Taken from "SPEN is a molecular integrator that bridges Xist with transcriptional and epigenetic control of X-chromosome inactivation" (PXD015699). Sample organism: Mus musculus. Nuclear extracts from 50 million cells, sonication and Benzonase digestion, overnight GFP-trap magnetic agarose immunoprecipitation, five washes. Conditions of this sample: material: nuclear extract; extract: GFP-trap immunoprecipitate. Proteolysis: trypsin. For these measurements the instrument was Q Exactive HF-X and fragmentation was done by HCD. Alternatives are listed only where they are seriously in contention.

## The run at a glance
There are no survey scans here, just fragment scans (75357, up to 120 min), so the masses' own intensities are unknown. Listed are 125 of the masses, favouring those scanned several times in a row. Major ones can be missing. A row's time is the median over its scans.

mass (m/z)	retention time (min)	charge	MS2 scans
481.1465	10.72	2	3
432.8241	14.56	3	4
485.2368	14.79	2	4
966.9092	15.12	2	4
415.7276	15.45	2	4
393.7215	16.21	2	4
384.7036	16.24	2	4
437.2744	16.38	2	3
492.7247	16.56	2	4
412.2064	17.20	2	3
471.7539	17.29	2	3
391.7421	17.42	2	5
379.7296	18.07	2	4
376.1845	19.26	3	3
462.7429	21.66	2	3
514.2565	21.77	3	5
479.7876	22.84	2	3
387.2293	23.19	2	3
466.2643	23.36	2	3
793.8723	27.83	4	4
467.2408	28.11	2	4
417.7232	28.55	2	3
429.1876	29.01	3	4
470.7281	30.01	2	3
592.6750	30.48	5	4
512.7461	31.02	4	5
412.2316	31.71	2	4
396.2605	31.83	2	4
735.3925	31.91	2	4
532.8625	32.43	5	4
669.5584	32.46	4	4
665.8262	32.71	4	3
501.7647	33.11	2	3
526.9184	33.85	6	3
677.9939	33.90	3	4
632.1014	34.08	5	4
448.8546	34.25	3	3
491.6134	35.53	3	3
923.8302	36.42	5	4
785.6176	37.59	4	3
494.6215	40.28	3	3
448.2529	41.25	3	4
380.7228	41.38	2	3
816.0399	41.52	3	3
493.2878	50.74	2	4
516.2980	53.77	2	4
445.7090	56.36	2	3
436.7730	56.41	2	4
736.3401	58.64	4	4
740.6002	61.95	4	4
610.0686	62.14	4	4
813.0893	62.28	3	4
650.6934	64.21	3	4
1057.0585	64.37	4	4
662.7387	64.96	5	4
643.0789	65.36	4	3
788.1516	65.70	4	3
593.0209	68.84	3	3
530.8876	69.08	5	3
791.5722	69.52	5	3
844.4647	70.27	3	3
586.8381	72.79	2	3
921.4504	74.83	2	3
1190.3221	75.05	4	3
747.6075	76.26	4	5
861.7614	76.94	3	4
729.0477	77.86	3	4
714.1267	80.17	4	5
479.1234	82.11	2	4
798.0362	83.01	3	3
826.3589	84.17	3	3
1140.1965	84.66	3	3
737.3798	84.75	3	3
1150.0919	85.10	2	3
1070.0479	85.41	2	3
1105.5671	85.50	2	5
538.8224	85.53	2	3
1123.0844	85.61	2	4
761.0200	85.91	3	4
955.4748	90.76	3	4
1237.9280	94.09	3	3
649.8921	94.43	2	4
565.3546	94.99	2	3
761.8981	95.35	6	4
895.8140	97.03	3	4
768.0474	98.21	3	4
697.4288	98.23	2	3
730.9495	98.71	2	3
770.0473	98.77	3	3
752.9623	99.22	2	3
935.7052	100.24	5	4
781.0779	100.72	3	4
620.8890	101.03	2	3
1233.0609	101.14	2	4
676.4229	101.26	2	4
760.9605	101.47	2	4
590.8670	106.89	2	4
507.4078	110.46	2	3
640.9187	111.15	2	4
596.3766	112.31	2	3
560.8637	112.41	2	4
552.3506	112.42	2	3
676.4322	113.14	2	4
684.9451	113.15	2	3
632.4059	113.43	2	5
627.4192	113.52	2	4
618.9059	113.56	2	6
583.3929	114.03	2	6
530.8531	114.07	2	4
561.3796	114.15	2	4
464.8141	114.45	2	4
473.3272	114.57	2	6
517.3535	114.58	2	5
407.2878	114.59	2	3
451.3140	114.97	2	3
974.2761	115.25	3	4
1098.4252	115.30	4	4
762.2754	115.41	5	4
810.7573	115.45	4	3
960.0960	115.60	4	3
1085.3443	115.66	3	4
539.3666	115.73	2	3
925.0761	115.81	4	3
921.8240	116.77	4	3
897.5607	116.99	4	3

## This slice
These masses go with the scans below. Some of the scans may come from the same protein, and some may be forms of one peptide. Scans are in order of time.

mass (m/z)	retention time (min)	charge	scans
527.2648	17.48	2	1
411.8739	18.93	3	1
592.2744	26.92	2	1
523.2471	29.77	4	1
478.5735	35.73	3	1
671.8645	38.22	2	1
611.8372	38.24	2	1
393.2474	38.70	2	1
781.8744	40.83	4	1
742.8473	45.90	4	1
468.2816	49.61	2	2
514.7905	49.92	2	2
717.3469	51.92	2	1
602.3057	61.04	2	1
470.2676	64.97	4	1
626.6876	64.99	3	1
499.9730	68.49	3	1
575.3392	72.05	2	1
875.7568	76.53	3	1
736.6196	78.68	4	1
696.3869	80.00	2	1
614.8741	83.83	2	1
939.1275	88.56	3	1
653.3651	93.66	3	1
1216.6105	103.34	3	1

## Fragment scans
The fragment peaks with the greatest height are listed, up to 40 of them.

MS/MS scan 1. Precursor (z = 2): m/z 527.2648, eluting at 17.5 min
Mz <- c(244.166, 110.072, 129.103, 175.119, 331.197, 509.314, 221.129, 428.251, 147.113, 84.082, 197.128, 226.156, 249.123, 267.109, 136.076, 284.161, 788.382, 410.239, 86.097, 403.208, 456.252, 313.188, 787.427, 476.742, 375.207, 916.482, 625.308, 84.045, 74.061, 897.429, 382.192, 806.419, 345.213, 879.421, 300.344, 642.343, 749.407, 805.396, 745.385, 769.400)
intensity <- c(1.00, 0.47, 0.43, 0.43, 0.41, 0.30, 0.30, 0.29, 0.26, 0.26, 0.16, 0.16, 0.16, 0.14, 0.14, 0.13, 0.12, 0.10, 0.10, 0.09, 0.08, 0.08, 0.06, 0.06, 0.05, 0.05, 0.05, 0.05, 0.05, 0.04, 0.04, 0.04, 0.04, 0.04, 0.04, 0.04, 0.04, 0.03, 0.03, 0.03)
Matched peaks: y1 = 175.119 | y5 = 642.343 | y6 = 805.396 | y6(2+) = 403.208 | y7(2+) = 476.742 | b2 = 249.123 | b7 = 879.421 | y5-NH3 = 625.308 | y6-NH3 = 788.382 | a1 = 74.061 | a2 = 221.129 | immonium H = 110.072 | immonium Y = 136.076
Candidates: {"TFYSHSRR": "moderate"}
Source protein: Desmoplakin (Dsp, E9Q557), if the peptide is right

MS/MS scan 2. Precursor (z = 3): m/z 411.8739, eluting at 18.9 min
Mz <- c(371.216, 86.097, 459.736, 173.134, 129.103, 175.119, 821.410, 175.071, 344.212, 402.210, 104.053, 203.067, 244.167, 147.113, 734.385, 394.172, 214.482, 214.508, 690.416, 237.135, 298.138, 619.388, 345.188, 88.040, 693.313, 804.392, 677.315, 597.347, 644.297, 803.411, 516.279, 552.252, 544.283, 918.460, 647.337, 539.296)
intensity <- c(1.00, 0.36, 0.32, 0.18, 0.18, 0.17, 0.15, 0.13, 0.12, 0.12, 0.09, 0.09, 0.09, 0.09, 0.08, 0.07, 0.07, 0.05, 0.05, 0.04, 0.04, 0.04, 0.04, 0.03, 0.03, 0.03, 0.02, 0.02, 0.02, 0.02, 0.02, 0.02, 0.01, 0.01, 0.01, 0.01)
Matched peaks: y1 = 147.113 | y5 = 647.337 | y6 = 734.385 | y7 = 821.410 | y8 = 918.460 | y8(2+) = 459.736 | y9(2+) = 516.279 | b2 = 203.067 | y1-H2O = 129.103 | y7-H2O = 803.411 | y7-NH3 = 804.392 | y7-H2O(2+) = 402.210 | b3-H2O = 298.138 | a1 = 88.040 | a2 = 175.071 | PSSSRE internal = 644.297 | immonium L/I = 86.097
Candidates: {"DSLPSSSREQK": "very strong"}
Source protein: Zinc finger and BTB domain containing 10 (Zbtb10, E9Q8X5)

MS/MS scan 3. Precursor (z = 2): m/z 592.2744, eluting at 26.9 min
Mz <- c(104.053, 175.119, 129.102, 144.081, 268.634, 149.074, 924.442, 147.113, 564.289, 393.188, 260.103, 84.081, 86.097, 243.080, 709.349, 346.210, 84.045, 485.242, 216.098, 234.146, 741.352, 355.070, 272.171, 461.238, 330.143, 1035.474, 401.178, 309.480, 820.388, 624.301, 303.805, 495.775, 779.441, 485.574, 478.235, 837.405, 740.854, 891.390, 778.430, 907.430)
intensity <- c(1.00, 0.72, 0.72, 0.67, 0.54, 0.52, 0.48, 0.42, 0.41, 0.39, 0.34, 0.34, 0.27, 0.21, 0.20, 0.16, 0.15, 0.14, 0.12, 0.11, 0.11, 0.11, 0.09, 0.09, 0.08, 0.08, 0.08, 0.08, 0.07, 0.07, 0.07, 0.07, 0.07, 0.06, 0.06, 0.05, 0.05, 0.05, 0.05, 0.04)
Matched peaks: y1 = 147.113 | y3 = 346.210 | y4 = 461.238 | y6 = 709.349 | y7 = 837.405 | y8 = 924.442 | b2 = 260.103 | y1-H2O = 129.102 | y7-NH3 = 820.388 | y8-NH3 = 907.430 | y9-NH3 = 1035.474 | b2-NH3 = 243.080 | immonium Q-NH3 = 84.045 | immonium K-NH3 = 84.081 | immonium M = 104.053
Candidates: {"MQSQFTDAQK": "very strong"}
Source protein: Desmoplakin (Dsp, E9Q557)

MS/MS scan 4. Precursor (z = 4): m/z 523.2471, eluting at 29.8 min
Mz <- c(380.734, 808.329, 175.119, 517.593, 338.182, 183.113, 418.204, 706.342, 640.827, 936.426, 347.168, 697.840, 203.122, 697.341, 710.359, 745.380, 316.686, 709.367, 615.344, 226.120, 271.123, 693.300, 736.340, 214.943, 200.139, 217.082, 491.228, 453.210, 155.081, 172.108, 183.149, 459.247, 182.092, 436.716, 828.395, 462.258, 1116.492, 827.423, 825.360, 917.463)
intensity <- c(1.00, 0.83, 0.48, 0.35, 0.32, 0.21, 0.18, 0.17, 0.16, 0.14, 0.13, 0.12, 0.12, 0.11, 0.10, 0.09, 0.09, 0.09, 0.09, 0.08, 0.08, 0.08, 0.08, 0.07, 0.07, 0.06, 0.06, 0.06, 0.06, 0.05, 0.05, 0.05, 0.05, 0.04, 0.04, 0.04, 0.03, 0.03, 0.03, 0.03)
Matched peaks: y1 = 175.119 | y2 = 338.182 | y3 = 453.210 | y6 = 709.367 | y7(2+) = 436.716 | y9 = 1116.492 | a2 = 200.139
Candidates: {"QVDESSTKVDEYGAKDYR": "strong"}
Source protein: General transcription and DNA repair factor IIH helicase/translocase subunit XPB (Ercc3, P49135)

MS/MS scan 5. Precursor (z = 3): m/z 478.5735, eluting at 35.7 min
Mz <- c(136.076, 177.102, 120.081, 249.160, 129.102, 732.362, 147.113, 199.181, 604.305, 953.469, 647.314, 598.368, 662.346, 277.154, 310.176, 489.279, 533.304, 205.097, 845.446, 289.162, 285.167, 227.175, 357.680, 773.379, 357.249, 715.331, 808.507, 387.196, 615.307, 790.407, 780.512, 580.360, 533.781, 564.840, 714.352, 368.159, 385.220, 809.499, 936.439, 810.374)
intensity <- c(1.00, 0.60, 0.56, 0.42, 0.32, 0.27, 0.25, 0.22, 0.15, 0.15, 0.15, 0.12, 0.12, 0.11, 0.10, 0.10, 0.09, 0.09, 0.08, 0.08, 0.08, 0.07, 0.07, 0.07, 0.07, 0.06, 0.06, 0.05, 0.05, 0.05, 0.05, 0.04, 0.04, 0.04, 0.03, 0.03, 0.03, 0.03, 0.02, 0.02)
Matched peaks: y1 = 147.113 | y5 = 533.304 | y6 = 662.346 | y7 = 790.407 | y8 = 953.469 | y9(2+) = 533.781 | y10(2+) = 615.307 | b2 = 205.097 | b3 = 368.159 | y1-H2O = 129.102 | y7-NH3 = 773.379 | y7-NH3(2+) = 387.196 | y8-NH3 = 936.439 | a2 = 177.102 | YI-CO internal = 249.160 | YI internal = 277.154 | immonium F = 120.081 | immonium Y = 136.076
Candidates: {"GFYIYQEGSKNK": "very strong"}
Source protein: Trifunctional enzyme subunit alpha, mitochondrial (Hadha, Q8BMS1)

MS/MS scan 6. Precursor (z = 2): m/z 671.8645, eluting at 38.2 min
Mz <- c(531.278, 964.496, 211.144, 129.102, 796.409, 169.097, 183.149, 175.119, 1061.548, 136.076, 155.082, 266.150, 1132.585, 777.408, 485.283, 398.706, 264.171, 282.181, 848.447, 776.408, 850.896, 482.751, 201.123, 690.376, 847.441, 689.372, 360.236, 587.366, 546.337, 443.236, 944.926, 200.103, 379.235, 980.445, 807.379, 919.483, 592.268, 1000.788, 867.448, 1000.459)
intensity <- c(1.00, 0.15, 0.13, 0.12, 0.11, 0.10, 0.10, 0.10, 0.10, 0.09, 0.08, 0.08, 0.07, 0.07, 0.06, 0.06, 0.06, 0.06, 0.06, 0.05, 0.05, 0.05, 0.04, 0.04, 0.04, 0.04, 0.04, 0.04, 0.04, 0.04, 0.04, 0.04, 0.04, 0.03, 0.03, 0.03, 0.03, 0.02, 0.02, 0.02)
Matched peaks: y1 = 175.119 | y4 = 443.236 | y7 = 796.409 | y7(2+) = 398.706 | y8 = 867.448 | y9 = 964.496 | y9(2+) = 482.751 | y10 = 1061.548 | y10(2+) = 531.278 | y11 = 1132.585 | b2 = 211.144 | b3 = 282.181 | b4 = 379.235 | b3-H2O = 264.171 | a2 = 183.149 | PA internal = 169.097 | PAP internal = 266.150
Candidates: {"LPAPPAPQQPNGR": "very strong"}
Source protein: Zinc finger and BTB domain containing 10 (Zbtb10, E9Q8X5)

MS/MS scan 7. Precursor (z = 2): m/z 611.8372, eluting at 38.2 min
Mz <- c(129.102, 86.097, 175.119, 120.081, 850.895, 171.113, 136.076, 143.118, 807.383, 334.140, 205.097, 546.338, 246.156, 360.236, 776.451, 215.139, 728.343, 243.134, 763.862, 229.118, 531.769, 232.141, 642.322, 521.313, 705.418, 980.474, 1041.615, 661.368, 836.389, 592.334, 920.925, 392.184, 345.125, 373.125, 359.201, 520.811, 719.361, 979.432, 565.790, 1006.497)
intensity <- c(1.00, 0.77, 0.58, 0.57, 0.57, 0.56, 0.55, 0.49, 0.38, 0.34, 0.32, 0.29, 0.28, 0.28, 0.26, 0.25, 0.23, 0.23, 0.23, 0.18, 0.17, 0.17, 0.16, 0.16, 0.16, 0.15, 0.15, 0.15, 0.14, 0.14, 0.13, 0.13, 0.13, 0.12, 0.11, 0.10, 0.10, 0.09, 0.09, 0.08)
Matched peaks: y5 = 592.334 | y6 = 705.418 | y7 = 776.451 | b2 = 205.097 | b3 = 334.140 | y1-H2O = 129.102 | immonium L/I = 86.097 | immonium F = 120.081
Candidates: {"FGELALTKESK": "very strong"}
Source protein: Trifunctional enzyme subunit alpha, mitochondrial (Hadha, Q8BMS1)

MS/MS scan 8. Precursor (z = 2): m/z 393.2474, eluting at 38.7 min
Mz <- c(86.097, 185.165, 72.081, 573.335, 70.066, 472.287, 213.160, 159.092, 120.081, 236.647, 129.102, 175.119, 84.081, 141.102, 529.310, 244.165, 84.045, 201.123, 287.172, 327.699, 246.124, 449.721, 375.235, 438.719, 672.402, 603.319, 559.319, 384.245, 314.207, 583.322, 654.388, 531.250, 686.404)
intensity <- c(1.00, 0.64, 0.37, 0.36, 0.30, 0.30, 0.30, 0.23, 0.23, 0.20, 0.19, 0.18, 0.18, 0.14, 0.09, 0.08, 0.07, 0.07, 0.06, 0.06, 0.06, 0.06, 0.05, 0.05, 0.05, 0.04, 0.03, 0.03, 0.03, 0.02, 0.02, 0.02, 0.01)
Matched peaks: y1 = 175.119 | y3 = 375.235 | y4 = 472.287 | y4(2+) = 236.647 | y5 = 573.335 | y5(2+) = 287.172 | y6 = 672.402 | b2 = 213.160 | b3 = 314.207 | y6-H2O = 654.388 | y6-H2O(2+) = 327.699 | a2 = 185.165 | p-H2O(2+) = 384.245 | VT internal = 201.123 | immonium P = 70.066 | immonium V = 72.081 | immonium L/I = 86.097
Candidates: {"LVTPLSR": "very strong"}
Source protein: Zinc finger protein 704 (Znf704, Q9ERQ3)

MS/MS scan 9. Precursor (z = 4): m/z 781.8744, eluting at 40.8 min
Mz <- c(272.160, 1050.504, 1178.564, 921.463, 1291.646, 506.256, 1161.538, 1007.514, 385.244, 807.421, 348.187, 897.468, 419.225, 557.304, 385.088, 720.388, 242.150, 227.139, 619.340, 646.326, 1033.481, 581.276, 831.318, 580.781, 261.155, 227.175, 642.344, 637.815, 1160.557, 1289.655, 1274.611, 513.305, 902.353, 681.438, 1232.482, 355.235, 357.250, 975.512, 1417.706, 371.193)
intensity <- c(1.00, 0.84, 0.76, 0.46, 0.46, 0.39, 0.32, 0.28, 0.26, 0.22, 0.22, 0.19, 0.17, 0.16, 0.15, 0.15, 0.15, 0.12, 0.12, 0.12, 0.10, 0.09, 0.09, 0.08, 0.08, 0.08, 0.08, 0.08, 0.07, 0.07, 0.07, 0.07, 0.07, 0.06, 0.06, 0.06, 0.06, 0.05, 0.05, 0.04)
Matched peaks: y6 = 681.438 | y17(2+) = 897.468 | y19(2+) = 975.512 | b9 = 831.318 | b10 = 902.353 | b14 = 1232.482 | y2-NH3 = 227.139
Candidates: {"RSGGDGGDEAEGSGVGAGEGETVQHFPLARPK": "weak"}
Source protein: Zinc finger and BTB domain containing 10 (Zbtb10, E9Q8X5), if the peptide is right

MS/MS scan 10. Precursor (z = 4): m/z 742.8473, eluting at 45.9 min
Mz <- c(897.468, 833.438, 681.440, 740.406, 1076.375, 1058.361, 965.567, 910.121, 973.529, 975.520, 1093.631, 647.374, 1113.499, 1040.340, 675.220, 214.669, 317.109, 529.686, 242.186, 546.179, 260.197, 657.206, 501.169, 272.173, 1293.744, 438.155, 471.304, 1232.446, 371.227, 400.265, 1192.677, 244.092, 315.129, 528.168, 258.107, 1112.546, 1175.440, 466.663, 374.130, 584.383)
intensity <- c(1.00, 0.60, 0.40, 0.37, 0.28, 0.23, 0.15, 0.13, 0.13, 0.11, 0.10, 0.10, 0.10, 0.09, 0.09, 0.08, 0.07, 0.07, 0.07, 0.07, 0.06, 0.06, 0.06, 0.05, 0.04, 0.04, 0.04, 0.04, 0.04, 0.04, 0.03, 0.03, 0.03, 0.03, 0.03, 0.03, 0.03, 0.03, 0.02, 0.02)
Matched peaks: y3 = 400.265 | y4 = 471.304 | y5 = 584.383 | y6 = 681.440 | y8 = 965.567 | y9 = 1093.631 | y11 = 1293.744 | y11(2+) = 647.374 | y13(2+) = 740.406 | y15(2+) = 833.438 | y17(2+) = 897.468 | y19(2+) = 975.520 | b4 = 317.109 | b5 = 374.130 | b7 = 546.179 | b8 = 675.220 | b13 = 1076.375 | b14 = 1175.440 | b7-H2O = 528.168 | b8-H2O = 657.206 | b13-H2O = 1058.361 | GEG internal = 244.092 | AEG internal = 258.107 | GAGE internal = 315.129
Candidates: {"SGGDGGDEAEGSGVGAGEGETVQHFPLARPK": "very strong"}
Source protein: Zinc finger and BTB domain containing 10 (Zbtb10, E9Q8X5)

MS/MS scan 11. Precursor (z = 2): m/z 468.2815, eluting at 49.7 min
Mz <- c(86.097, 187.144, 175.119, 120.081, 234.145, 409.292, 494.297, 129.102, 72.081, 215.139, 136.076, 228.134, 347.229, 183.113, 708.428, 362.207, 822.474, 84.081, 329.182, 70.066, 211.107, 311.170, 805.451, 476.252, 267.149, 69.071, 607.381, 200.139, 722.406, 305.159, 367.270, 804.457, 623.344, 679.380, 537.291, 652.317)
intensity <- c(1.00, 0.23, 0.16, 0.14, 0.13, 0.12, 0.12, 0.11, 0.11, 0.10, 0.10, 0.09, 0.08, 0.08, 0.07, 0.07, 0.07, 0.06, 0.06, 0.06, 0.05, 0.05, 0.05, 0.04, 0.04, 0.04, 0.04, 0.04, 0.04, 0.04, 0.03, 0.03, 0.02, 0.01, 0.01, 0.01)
Matched peaks: y2 = 234.145 | y3 = 347.229 | y4 = 494.297 | y5 = 607.381 | y6 = 708.428 | y7 = 822.474 | b2 = 228.134 | b3 = 329.182 | y1-H2O = 129.102 | y7-H2O = 804.457 | y7-NH3 = 805.451 | b2-NH3 = 211.107 | b3-H2O = 311.170 | a2 = 200.139 | TI-CO internal = 187.144 | TI internal = 215.139 | TIF internal = 362.207 | NTIF internal = 476.252 | immonium K-NH3 = 84.081 | immonium L/I = 86.097 | immonium F = 120.081
Candidates: {"INTIFISK": "very strong"}
Source protein: General transcription and DNA repair factor IIH helicase/translocase subunit XPB (Ercc3, P49135)

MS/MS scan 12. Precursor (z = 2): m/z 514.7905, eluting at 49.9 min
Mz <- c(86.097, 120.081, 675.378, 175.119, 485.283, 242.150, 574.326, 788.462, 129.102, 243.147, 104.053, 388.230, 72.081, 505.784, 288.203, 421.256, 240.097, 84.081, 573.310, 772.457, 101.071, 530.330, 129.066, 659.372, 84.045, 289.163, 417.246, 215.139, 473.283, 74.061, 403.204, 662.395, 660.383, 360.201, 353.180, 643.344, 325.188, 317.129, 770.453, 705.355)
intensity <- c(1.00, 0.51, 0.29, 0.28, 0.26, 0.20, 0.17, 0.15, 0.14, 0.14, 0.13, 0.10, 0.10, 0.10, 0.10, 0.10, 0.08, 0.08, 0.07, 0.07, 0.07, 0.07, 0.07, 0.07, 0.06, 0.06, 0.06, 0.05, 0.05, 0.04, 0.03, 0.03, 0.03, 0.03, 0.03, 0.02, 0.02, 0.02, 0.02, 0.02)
Matched peaks: y1 = 175.119 | y2 = 288.203 | y3 = 417.246 | y4 = 530.330 | y5 = 659.372 | y6 = 772.457 | b2-NH3 = 240.097 | b3-NH3 = 353.180 | a1 = 101.071 | p-H2O(2+) = 505.784 | immonium E-H2O = 84.045 | immonium L/I = 86.097
Candidates: {"QQLEIELR": "very strong"}
Source protein: Desmoplakin (Dsp, E9Q557)

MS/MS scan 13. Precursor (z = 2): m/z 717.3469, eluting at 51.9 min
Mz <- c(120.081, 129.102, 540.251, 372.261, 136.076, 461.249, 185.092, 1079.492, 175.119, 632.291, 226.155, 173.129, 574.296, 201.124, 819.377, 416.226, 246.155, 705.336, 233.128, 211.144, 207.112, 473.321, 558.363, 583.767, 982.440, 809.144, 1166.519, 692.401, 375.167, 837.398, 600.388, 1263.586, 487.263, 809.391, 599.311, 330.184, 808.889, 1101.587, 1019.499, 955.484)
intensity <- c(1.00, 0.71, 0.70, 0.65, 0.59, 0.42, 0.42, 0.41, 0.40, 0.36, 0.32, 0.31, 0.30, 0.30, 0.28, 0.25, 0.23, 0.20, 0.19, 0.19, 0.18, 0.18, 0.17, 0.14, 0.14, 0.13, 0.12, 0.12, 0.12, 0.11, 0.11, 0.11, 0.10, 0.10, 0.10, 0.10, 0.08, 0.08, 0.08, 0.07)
Matched peaks: y1 = 175.119 | y4 = 416.226 | y5 = 487.263 | y6 = 574.296 | y7 = 705.336 | y8 = 819.377 | y9 = 982.440 | y10 = 1079.492 | y10(2+) = 540.251 | y11 = 1166.519 | y11(2+) = 583.767 | y12 = 1263.586 | y12(2+) = 632.291 | PYN internal = 375.167 | immonium Y = 136.076
Candidates: {"GLPSPYNMSAPGSR": "very strong"}
Source protein: Desmoplakin (Dsp, E9Q557)

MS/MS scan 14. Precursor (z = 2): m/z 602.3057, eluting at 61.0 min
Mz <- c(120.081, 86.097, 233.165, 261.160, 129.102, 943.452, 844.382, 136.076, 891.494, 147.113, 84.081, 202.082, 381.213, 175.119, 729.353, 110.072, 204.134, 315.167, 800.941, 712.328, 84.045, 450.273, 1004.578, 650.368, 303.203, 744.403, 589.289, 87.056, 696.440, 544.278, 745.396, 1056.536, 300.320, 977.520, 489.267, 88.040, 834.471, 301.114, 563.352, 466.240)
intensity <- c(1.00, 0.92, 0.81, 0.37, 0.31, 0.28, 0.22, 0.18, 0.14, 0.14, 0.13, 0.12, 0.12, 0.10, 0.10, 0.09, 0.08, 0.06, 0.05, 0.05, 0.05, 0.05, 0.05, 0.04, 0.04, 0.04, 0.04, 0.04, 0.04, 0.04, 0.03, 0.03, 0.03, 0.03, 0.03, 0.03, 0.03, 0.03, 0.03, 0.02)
Matched peaks: y1 = 147.113 | y3 = 381.213 | y4 = 544.278 | y6 = 729.353 | y7 = 844.382 | y8 = 943.452 | y9 = 1056.536 | b2 = 261.160 | y1-H2O = 129.102 | y6-NH3 = 712.328 | a2 = 233.165 | DQG internal = 301.114 | immonium Q-NH3 = 84.045 | immonium K-NH3 = 84.081 | immonium L/I = 86.097 | immonium D = 88.040 | immonium F = 120.081 | immonium Y = 136.076
Candidates: {"FLVDQGYSFK": "very strong"}
Source protein: General transcription and DNA repair factor IIH helicase/translocase subunit XPB (Ercc3, P49135)

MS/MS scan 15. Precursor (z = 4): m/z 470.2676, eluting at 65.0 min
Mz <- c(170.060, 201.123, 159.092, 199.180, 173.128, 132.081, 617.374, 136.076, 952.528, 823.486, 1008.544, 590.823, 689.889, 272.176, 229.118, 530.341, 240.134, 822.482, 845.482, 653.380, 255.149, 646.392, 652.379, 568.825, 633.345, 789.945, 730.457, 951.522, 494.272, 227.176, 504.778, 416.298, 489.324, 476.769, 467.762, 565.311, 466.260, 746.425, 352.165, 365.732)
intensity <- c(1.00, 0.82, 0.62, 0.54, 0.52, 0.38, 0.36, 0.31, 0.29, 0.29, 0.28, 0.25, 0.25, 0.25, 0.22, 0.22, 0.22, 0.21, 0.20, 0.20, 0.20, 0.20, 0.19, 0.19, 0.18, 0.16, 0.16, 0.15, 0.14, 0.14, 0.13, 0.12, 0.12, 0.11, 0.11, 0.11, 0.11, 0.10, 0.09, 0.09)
Matched peaks: y3 = 416.298 | y4 = 530.341 | y5 = 617.374 | y6 = 730.457 | y6(2+) = 365.732 | y7 = 845.482 | y8 = 1008.544 | y8(2+) = 504.778 | y9(2+) = 568.825 | y10(2+) = 633.345 | y11(2+) = 689.889 | y12(2+) = 746.425 | y13(2+) = 789.945 | a2 = 272.176 | immonium Y = 136.076 | immonium W = 159.092
Candidates: {"WLSLIEKYDLSNLRK": "very strong"}
Source protein: F-box only protein 15 (Fbxo15, Q9QZN0)

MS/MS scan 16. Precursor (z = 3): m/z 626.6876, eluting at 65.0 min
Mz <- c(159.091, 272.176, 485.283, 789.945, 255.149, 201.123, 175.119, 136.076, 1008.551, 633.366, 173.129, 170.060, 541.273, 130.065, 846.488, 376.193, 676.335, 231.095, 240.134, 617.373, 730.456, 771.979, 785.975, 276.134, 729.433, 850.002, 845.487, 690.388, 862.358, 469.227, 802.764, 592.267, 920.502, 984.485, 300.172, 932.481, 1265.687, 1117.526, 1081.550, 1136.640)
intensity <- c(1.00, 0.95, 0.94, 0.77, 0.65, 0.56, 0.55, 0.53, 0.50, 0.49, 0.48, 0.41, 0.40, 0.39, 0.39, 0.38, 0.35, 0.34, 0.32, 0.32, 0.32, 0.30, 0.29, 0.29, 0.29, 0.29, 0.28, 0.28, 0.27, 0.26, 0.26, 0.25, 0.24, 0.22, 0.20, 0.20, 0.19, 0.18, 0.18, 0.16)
The same neutral mass as scan 15, in a different charge state and at about the same time. Shared peaks include that scan's y5, y6, y7, y8 and y13(2+).
Matched peaks: y5 = 617.373 | y6 = 730.456 | y7 = 845.487 | y8 = 1008.551 | y9 = 1136.640 | y10 = 1265.687 | y13(2+) = 789.945 | y14(2+) = 846.488 | b2 = 300.172 | a2 = 272.176 | immonium Y = 136.076 | immonium W = 159.091
Candidates: {"WLSLIEKYDLSNLRK": "very strong"}
Source protein: F-box only protein 15 (Fbxo15, Q9QZN0)

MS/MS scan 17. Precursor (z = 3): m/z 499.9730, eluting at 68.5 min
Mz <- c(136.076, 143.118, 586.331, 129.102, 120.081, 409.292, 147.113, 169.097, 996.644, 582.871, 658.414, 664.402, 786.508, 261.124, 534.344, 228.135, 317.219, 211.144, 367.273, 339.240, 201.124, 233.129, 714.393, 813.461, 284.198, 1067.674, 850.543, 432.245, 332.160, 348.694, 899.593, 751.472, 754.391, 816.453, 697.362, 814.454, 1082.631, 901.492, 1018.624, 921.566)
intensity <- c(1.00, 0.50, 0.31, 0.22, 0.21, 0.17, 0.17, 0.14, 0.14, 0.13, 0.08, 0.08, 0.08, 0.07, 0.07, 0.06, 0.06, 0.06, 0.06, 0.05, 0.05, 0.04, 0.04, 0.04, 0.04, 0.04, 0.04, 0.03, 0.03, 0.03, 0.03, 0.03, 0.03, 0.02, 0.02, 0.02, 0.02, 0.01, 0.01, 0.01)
Matched peaks: y1 = 147.113 | y3 = 317.219 | y4 = 432.245 | y6 = 658.414 | y7 = 786.508 | y8 = 899.593 | y9 = 996.644 | y10 = 1067.674 | y10(2+) = 534.344 | y11(2+) = 582.871 | y12(2+) = 664.402 | y1-H2O = 129.102 | a2 = 143.118 | PA internal = 169.097 | PL internal = 211.144 | YP-CO internal = 233.129 | YP internal = 261.124 | YPA internal = 332.160 | PLK internal = 339.240 | immonium Y = 136.076
Candidates: {"GLYPAPLKIIDAVK": "very strong"}
Source protein: Trifunctional enzyme subunit alpha, mitochondrial (Hadha, Q8BMS1)

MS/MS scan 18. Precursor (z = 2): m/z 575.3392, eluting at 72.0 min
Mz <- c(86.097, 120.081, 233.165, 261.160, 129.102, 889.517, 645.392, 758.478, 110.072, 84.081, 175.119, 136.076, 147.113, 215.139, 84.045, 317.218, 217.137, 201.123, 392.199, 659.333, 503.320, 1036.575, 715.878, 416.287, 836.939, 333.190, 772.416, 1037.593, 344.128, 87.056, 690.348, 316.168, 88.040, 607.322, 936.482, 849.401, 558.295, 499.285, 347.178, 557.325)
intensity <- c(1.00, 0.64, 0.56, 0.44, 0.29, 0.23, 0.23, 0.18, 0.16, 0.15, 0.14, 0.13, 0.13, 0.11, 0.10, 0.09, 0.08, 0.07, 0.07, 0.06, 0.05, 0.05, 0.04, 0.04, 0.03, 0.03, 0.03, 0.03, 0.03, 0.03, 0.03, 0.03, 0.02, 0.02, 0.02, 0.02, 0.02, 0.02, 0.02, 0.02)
Matched peaks: y1 = 147.113 | y3 = 317.218 | y4 = 416.287 | y5 = 503.320 | y7 = 645.392 | y8 = 758.478 | y9 = 889.517 | y10 = 1036.575 | b2 = 261.160 | b3 = 392.199 | y1-H2O = 129.102 | y6-NH3 = 557.325 | a2 = 233.165 | MLA internal = 316.168 | immonium K-NH3 = 84.081 | immonium L/I = 86.097 | immonium F = 120.081
Candidates: {"IFMLAASVGIK": "very strong"}
Source protein: Zinc finger and BTB domain containing 10 (Zbtb10, E9Q8X5)

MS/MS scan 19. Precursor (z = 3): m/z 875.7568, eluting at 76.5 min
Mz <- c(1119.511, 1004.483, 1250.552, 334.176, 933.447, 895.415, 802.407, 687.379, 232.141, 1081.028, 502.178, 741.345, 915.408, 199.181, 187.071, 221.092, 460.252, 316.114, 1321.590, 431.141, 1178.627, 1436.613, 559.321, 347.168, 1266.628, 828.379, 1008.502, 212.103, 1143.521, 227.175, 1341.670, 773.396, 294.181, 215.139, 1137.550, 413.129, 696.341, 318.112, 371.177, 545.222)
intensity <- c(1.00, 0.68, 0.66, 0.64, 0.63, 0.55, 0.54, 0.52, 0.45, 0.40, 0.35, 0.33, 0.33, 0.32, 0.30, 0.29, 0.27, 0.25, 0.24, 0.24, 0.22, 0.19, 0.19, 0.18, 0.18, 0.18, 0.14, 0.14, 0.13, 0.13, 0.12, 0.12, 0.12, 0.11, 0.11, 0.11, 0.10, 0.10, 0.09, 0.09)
Matched peaks: y2 = 294.181 | y8 = 895.415 | y9 = 1008.502 | y12 = 1341.670 | y20(2+) = 1081.028 | b2 = 221.092 | b3 = 334.176 | y6-H2O(2+) = 347.168 | y21-H2O(2+) = 1137.550 | PGTSSD internal = 545.222
Candidates: {"YGLMPGTSSDFKYGLLPSTSNDFK": "strong"}
Source protein: Zinc finger and BTB domain containing 10 (Zbtb10, E9Q8X5)
Probably mixed in: DAEDAMDAMDGAVLDGR [z=2] - b2 = 187.071 | y2 = 232.141 | b3 = 316.114 | b4 = 431.141 | y4 = 460.252 | b5 = 502.178 | y5 = 559.321 | y7 = 687.379 | y8 = 802.407 | y9 = 933.447 | y10 = 1004.483 | y11 = 1119.511 | y12 = 1250.552 | y13 = 1321.590 | y14 = 1436.613

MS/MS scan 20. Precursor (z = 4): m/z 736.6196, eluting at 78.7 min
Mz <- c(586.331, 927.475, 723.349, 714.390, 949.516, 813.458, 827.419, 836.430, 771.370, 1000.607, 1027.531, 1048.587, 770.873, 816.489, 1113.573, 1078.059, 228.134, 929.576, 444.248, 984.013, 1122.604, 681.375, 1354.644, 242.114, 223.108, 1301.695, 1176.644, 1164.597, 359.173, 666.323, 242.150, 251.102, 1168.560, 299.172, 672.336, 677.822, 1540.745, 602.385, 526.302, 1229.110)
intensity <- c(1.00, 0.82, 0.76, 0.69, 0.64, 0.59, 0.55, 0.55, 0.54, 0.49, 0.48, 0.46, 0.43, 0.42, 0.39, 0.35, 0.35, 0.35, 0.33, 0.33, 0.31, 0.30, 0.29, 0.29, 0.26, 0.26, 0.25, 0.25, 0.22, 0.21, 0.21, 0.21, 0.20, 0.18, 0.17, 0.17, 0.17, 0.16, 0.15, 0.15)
Matched peaks: y5 = 681.375 | y9 = 1168.560 | y10 = 1354.644 | y10(2+) = 677.822 | y12 = 1540.745 | y12(2+) = 770.873 | y13(2+) = 827.419 | y15(2+) = 927.475 | y16(2+) = 984.013 | y17(2+) = 1027.531 | y18(2+) = 1078.059 | y19(2+) = 1113.573 | b3-H2O = 242.114 | y12(2+) isotope = 771.370
Candidates: {"ATSVEETATSLSLLSVWDKEDGYWKK": "strong"}
Source protein: F-box only protein 15 (Fbxo15, Q9QZN0)

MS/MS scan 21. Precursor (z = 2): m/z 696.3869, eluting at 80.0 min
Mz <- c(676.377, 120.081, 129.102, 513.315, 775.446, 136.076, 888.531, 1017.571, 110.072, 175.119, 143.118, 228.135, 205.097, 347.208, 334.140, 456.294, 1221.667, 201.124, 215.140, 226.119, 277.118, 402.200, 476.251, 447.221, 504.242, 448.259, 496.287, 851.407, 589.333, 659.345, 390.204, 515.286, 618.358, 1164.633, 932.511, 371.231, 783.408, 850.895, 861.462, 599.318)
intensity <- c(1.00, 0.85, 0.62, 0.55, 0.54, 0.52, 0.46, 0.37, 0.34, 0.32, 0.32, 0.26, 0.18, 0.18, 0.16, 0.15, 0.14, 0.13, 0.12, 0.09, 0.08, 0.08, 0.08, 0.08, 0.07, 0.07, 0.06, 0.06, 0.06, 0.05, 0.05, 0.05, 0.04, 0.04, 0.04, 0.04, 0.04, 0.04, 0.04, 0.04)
Matched peaks: y1 = 175.119 | y4 = 456.294 | y5 = 513.315 | y6 = 676.377 | y7 = 775.446 | y8 = 888.531 | y9 = 1017.571 | y10 = 1164.633 | y11 = 1221.667 | b3 = 228.135 | b5 = 504.242 | y5-NH3 = 496.287 | b6-H2O = 599.318 | a2 = 143.118 | a5 = 476.251 | GF internal = 205.097 | GPA internal = 226.119 | FE internal = 277.118 | GFE internal = 334.140 | FEL internal = 390.204 | LGFE internal = 447.221 | immonium F = 120.081 | immonium Y = 136.076
Candidates: {"GLGFELVYGPAIR": "very strong"}
Source protein: Ribonuclease P protein subunit p30 (Rpp30, O88796)

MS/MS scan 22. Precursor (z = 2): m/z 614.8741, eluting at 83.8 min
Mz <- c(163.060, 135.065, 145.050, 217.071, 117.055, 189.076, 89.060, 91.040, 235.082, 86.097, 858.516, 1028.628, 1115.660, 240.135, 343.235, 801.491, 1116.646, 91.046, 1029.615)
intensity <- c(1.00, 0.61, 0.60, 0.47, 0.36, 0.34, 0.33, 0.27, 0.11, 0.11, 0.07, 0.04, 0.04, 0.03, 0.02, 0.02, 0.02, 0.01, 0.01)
Matched peaks: y6 = 801.491 | y7 = 858.516 | y9 = 1028.628 | y10 = 1115.660 | b3-H2O = 240.135 | immonium L/I = 86.097
Candidates: {"ISGLGWTIILR": "strong"}
Source protein: F-box only protein 15 (Fbxo15, Q9QZN0)

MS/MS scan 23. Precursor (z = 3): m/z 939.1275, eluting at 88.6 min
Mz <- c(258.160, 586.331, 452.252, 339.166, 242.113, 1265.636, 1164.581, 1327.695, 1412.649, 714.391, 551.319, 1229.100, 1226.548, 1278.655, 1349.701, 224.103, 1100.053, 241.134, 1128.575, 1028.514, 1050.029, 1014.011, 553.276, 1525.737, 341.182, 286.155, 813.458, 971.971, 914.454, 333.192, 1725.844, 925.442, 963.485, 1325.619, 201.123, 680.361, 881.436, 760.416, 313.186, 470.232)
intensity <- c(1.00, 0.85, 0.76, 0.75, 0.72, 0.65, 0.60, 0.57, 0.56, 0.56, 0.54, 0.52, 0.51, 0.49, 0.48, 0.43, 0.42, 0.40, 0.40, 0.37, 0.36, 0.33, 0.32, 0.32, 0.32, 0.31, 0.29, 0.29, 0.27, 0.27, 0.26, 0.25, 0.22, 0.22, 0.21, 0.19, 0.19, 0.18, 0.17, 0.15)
Against scan 20, the neutral mass is about 128.09 Da lighter. Shifted by that mass, divided by the ion's charge: that scan's y5 to 553.276 (y4 here), y10 to 1226.548 (y9 here), y12 to 1412.649 (y11 here), y17(2+) to 963.485 (y16(2+) here), y18(2+) to 1014.011 (y17(2+) here).
Matched peaks: y2 = 333.192 | y4 = 553.276 | y7 = 925.442 | y9 = 1226.548 | y10 = 1325.619 | y11 = 1412.649 | y12 = 1525.737 | y14 = 1725.844 | y16(2+) = 963.485 | y17(2+) = 1014.011 | y19(2+) = 1100.053 | y20(2+) = 1164.581 | y21(2+) = 1229.100 | b3-H2O = 242.113 | b4-H2O = 341.182
Candidates: {"ATSVEETATSLSLLSVWDKEDGYWK": "very strong"}
Source protein: F-box only protein 15 (Fbxo15, Q9QZN0)

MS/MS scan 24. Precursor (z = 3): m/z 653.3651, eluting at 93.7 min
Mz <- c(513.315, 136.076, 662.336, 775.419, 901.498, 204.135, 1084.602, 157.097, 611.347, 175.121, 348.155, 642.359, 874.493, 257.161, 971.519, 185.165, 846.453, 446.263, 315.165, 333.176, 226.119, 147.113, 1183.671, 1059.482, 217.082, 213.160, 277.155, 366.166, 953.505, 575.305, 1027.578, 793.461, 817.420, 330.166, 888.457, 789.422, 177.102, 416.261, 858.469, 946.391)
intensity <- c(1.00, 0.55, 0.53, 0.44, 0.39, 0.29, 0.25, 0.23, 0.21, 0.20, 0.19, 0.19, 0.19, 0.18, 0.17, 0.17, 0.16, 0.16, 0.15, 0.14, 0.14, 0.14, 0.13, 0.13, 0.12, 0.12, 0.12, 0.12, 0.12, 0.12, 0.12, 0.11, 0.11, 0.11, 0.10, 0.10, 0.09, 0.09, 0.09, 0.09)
Matched peaks: y1 = 147.113 | y2 = 204.135 | y3 = 333.176 | y4 = 446.263 | y5 = 575.305 | y6 = 662.336 | y7 = 775.419 | y8 = 874.493 | y14(2+) = 793.461 | y16(2+) = 901.498 | b2 = 157.097 | b9 = 971.519 | b10 = 1084.602 | b11 = 1183.671 | y3-H2O = 315.165 | b3-H2O = 226.119 | b9-H2O = 953.505 | LV-CO internal = 185.165 | LV internal = 213.160 | SE internal = 217.082 | SEL internal = 330.166
Candidates: {"GVSELDRLTLVISELEGK": "very strong"}
Source protein: Tripartite motif-containing protein 26 (Trim26, Q99PN3)
Probably mixed in: TTYLVLDEADRMLDMGFEPQIR [z=4] - y1 = 175.121 | b3 = 366.166 | y3 = 416.261 | y4 = 513.315 | y5 = 642.359 | y6 = 789.422 | y7 = 846.453

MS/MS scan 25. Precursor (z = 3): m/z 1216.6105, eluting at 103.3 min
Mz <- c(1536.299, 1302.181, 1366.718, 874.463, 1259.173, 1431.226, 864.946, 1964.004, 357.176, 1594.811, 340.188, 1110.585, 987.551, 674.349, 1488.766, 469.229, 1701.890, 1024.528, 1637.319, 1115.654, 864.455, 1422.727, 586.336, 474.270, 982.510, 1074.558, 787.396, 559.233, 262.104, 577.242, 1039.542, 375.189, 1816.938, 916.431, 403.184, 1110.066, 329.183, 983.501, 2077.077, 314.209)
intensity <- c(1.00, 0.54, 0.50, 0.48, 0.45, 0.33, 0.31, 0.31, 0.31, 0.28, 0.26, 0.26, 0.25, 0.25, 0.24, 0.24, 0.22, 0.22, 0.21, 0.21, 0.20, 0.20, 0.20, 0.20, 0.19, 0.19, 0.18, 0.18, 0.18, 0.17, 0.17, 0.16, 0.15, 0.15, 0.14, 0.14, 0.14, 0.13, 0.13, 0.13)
Matched peaks: y4 = 474.270 | y6 = 674.349 | y8 = 874.463 | y9 = 987.551 | y10 = 1115.654 | y15 = 1701.890 | y16 = 1816.938 | y17 = 1964.004 | y17(2+) = 982.510 | y18 = 2077.077 | y19(2+) = 1074.558 | y20(2+) = 1110.066 | y24(2+) = 1302.181 | y25(2+) = 1366.718 | y28(2+) = 1536.299 | y30(2+) = 1637.319 | b3 = 262.104 | b4 = 375.189 | b6 = 577.242 | b8 = 787.396 | b9 = 916.431 | b27(2+) = 1431.226 | y26-NH3(2+) = 1422.727 | b4-H2O = 357.176 | b6-H2O = 559.233 | ISI internal = 314.209 | PLE internal = 340.188 | SLSD internal = 403.184 | PLEE internal = 469.229
Candidates: {"SSSLSDPLEESSPIAAIFDTENLEKISIAEGIER": "very strong"}
Source protein: Desmoplakin (Dsp, E9Q557)

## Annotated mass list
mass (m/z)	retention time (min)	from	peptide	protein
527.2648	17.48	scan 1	TFYSHSRR (uncertain)	Dsp, if the peptide is right
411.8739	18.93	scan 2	DSLPSSSREQK	Zbtb10
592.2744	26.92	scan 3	MQSQFTDAQK	Dsp
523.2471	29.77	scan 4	QVDESSTKVDEYGAKDYR	Ercc3
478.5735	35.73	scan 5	GFYIYQEGSKNK	Hadha
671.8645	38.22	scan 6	LPAPPAPQQPNGR	Zbtb10
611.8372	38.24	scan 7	FGELALTKESK	Hadha
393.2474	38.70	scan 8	LVTPLSR	Znf704
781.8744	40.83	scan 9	RSGGDGGDEAEGSGVGAGEGETVQHFPLARPK (uncertain)	Zbtb10, if the peptide is right
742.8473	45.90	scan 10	SGGDGGDEAEGSGVGAGEGETVQHFPLARPK	Zbtb10
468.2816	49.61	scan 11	INTIFISK	Ercc3
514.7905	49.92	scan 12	QQLEIELR	Dsp
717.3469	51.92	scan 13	GLPSPYNMSAPGSR	Dsp
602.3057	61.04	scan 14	FLVDQGYSFK	Ercc3
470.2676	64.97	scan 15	WLSLIEKYDLSNLRK	Fbxo15
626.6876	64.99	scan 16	WLSLIEKYDLSNLRK	Fbxo15
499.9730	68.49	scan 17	GLYPAPLKIIDAVK	Hadha
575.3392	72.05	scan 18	IFMLAASVGIK	Zbtb10
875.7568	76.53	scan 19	YGLMPGTSSDFKYGLLPSTSNDFK	Zbtb10
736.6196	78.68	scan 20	ATSVEETATSLSLLSVWDKEDGYWKK	Fbxo15
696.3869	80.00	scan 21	GLGFELVYGPAIR	Rpp30
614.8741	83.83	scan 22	ISGLGWTIILR	Fbxo15
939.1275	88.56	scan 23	ATSVEETATSLSLLSVWDKEDGYWK	Fbxo15
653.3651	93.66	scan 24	GVSELDRLTLVISELEGK	Trim26
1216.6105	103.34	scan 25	SSSLSDPLEESSPIAAIFDTENLEKISIAEGIER	Dsp

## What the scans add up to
- Scans 2, 6, 10, 18 and 19: 5 peptides of Zinc finger and BTB domain containing 10 (Zbtb10, E9Q8X5). These scans cover residues 45-57, 203-233, 481-491, 653-676 and 778-788 of its 861 residues. Scan 9 may belong here too.
- Scans 3, 12, 13 and 25: 4 peptides of Desmoplakin (Dsp, E9Q557). These scans cover residues 620-629, 1457-1464, 2618-2651 and 2824-2837 of its 2883 residues. Scan 1 may belong here too.
- Scans 4, 11 and 14: 3 peptides of General transcription and DNA repair factor IIH helicase/translocase subunit XPB (Ercc3, P49135). These scans cover residues 45-62, 603-610 and 680-689 of its 783 residues.
- Scans 5, 7 and 17: 3 peptides of Trifunctional enzyme subunit alpha, mitochondrial (Hadha, Q8BMS1). These scans cover residues 296-309, 327-337 and 635-646 of its 763 residues.
- Scans 15, 16, 20, 22 and 23: 4 peptides of F-box only protein 15 (Fbxo15, Q9QZN0). These scans cover residues 55-80, 117-127 and 189-203 of its 433 residues.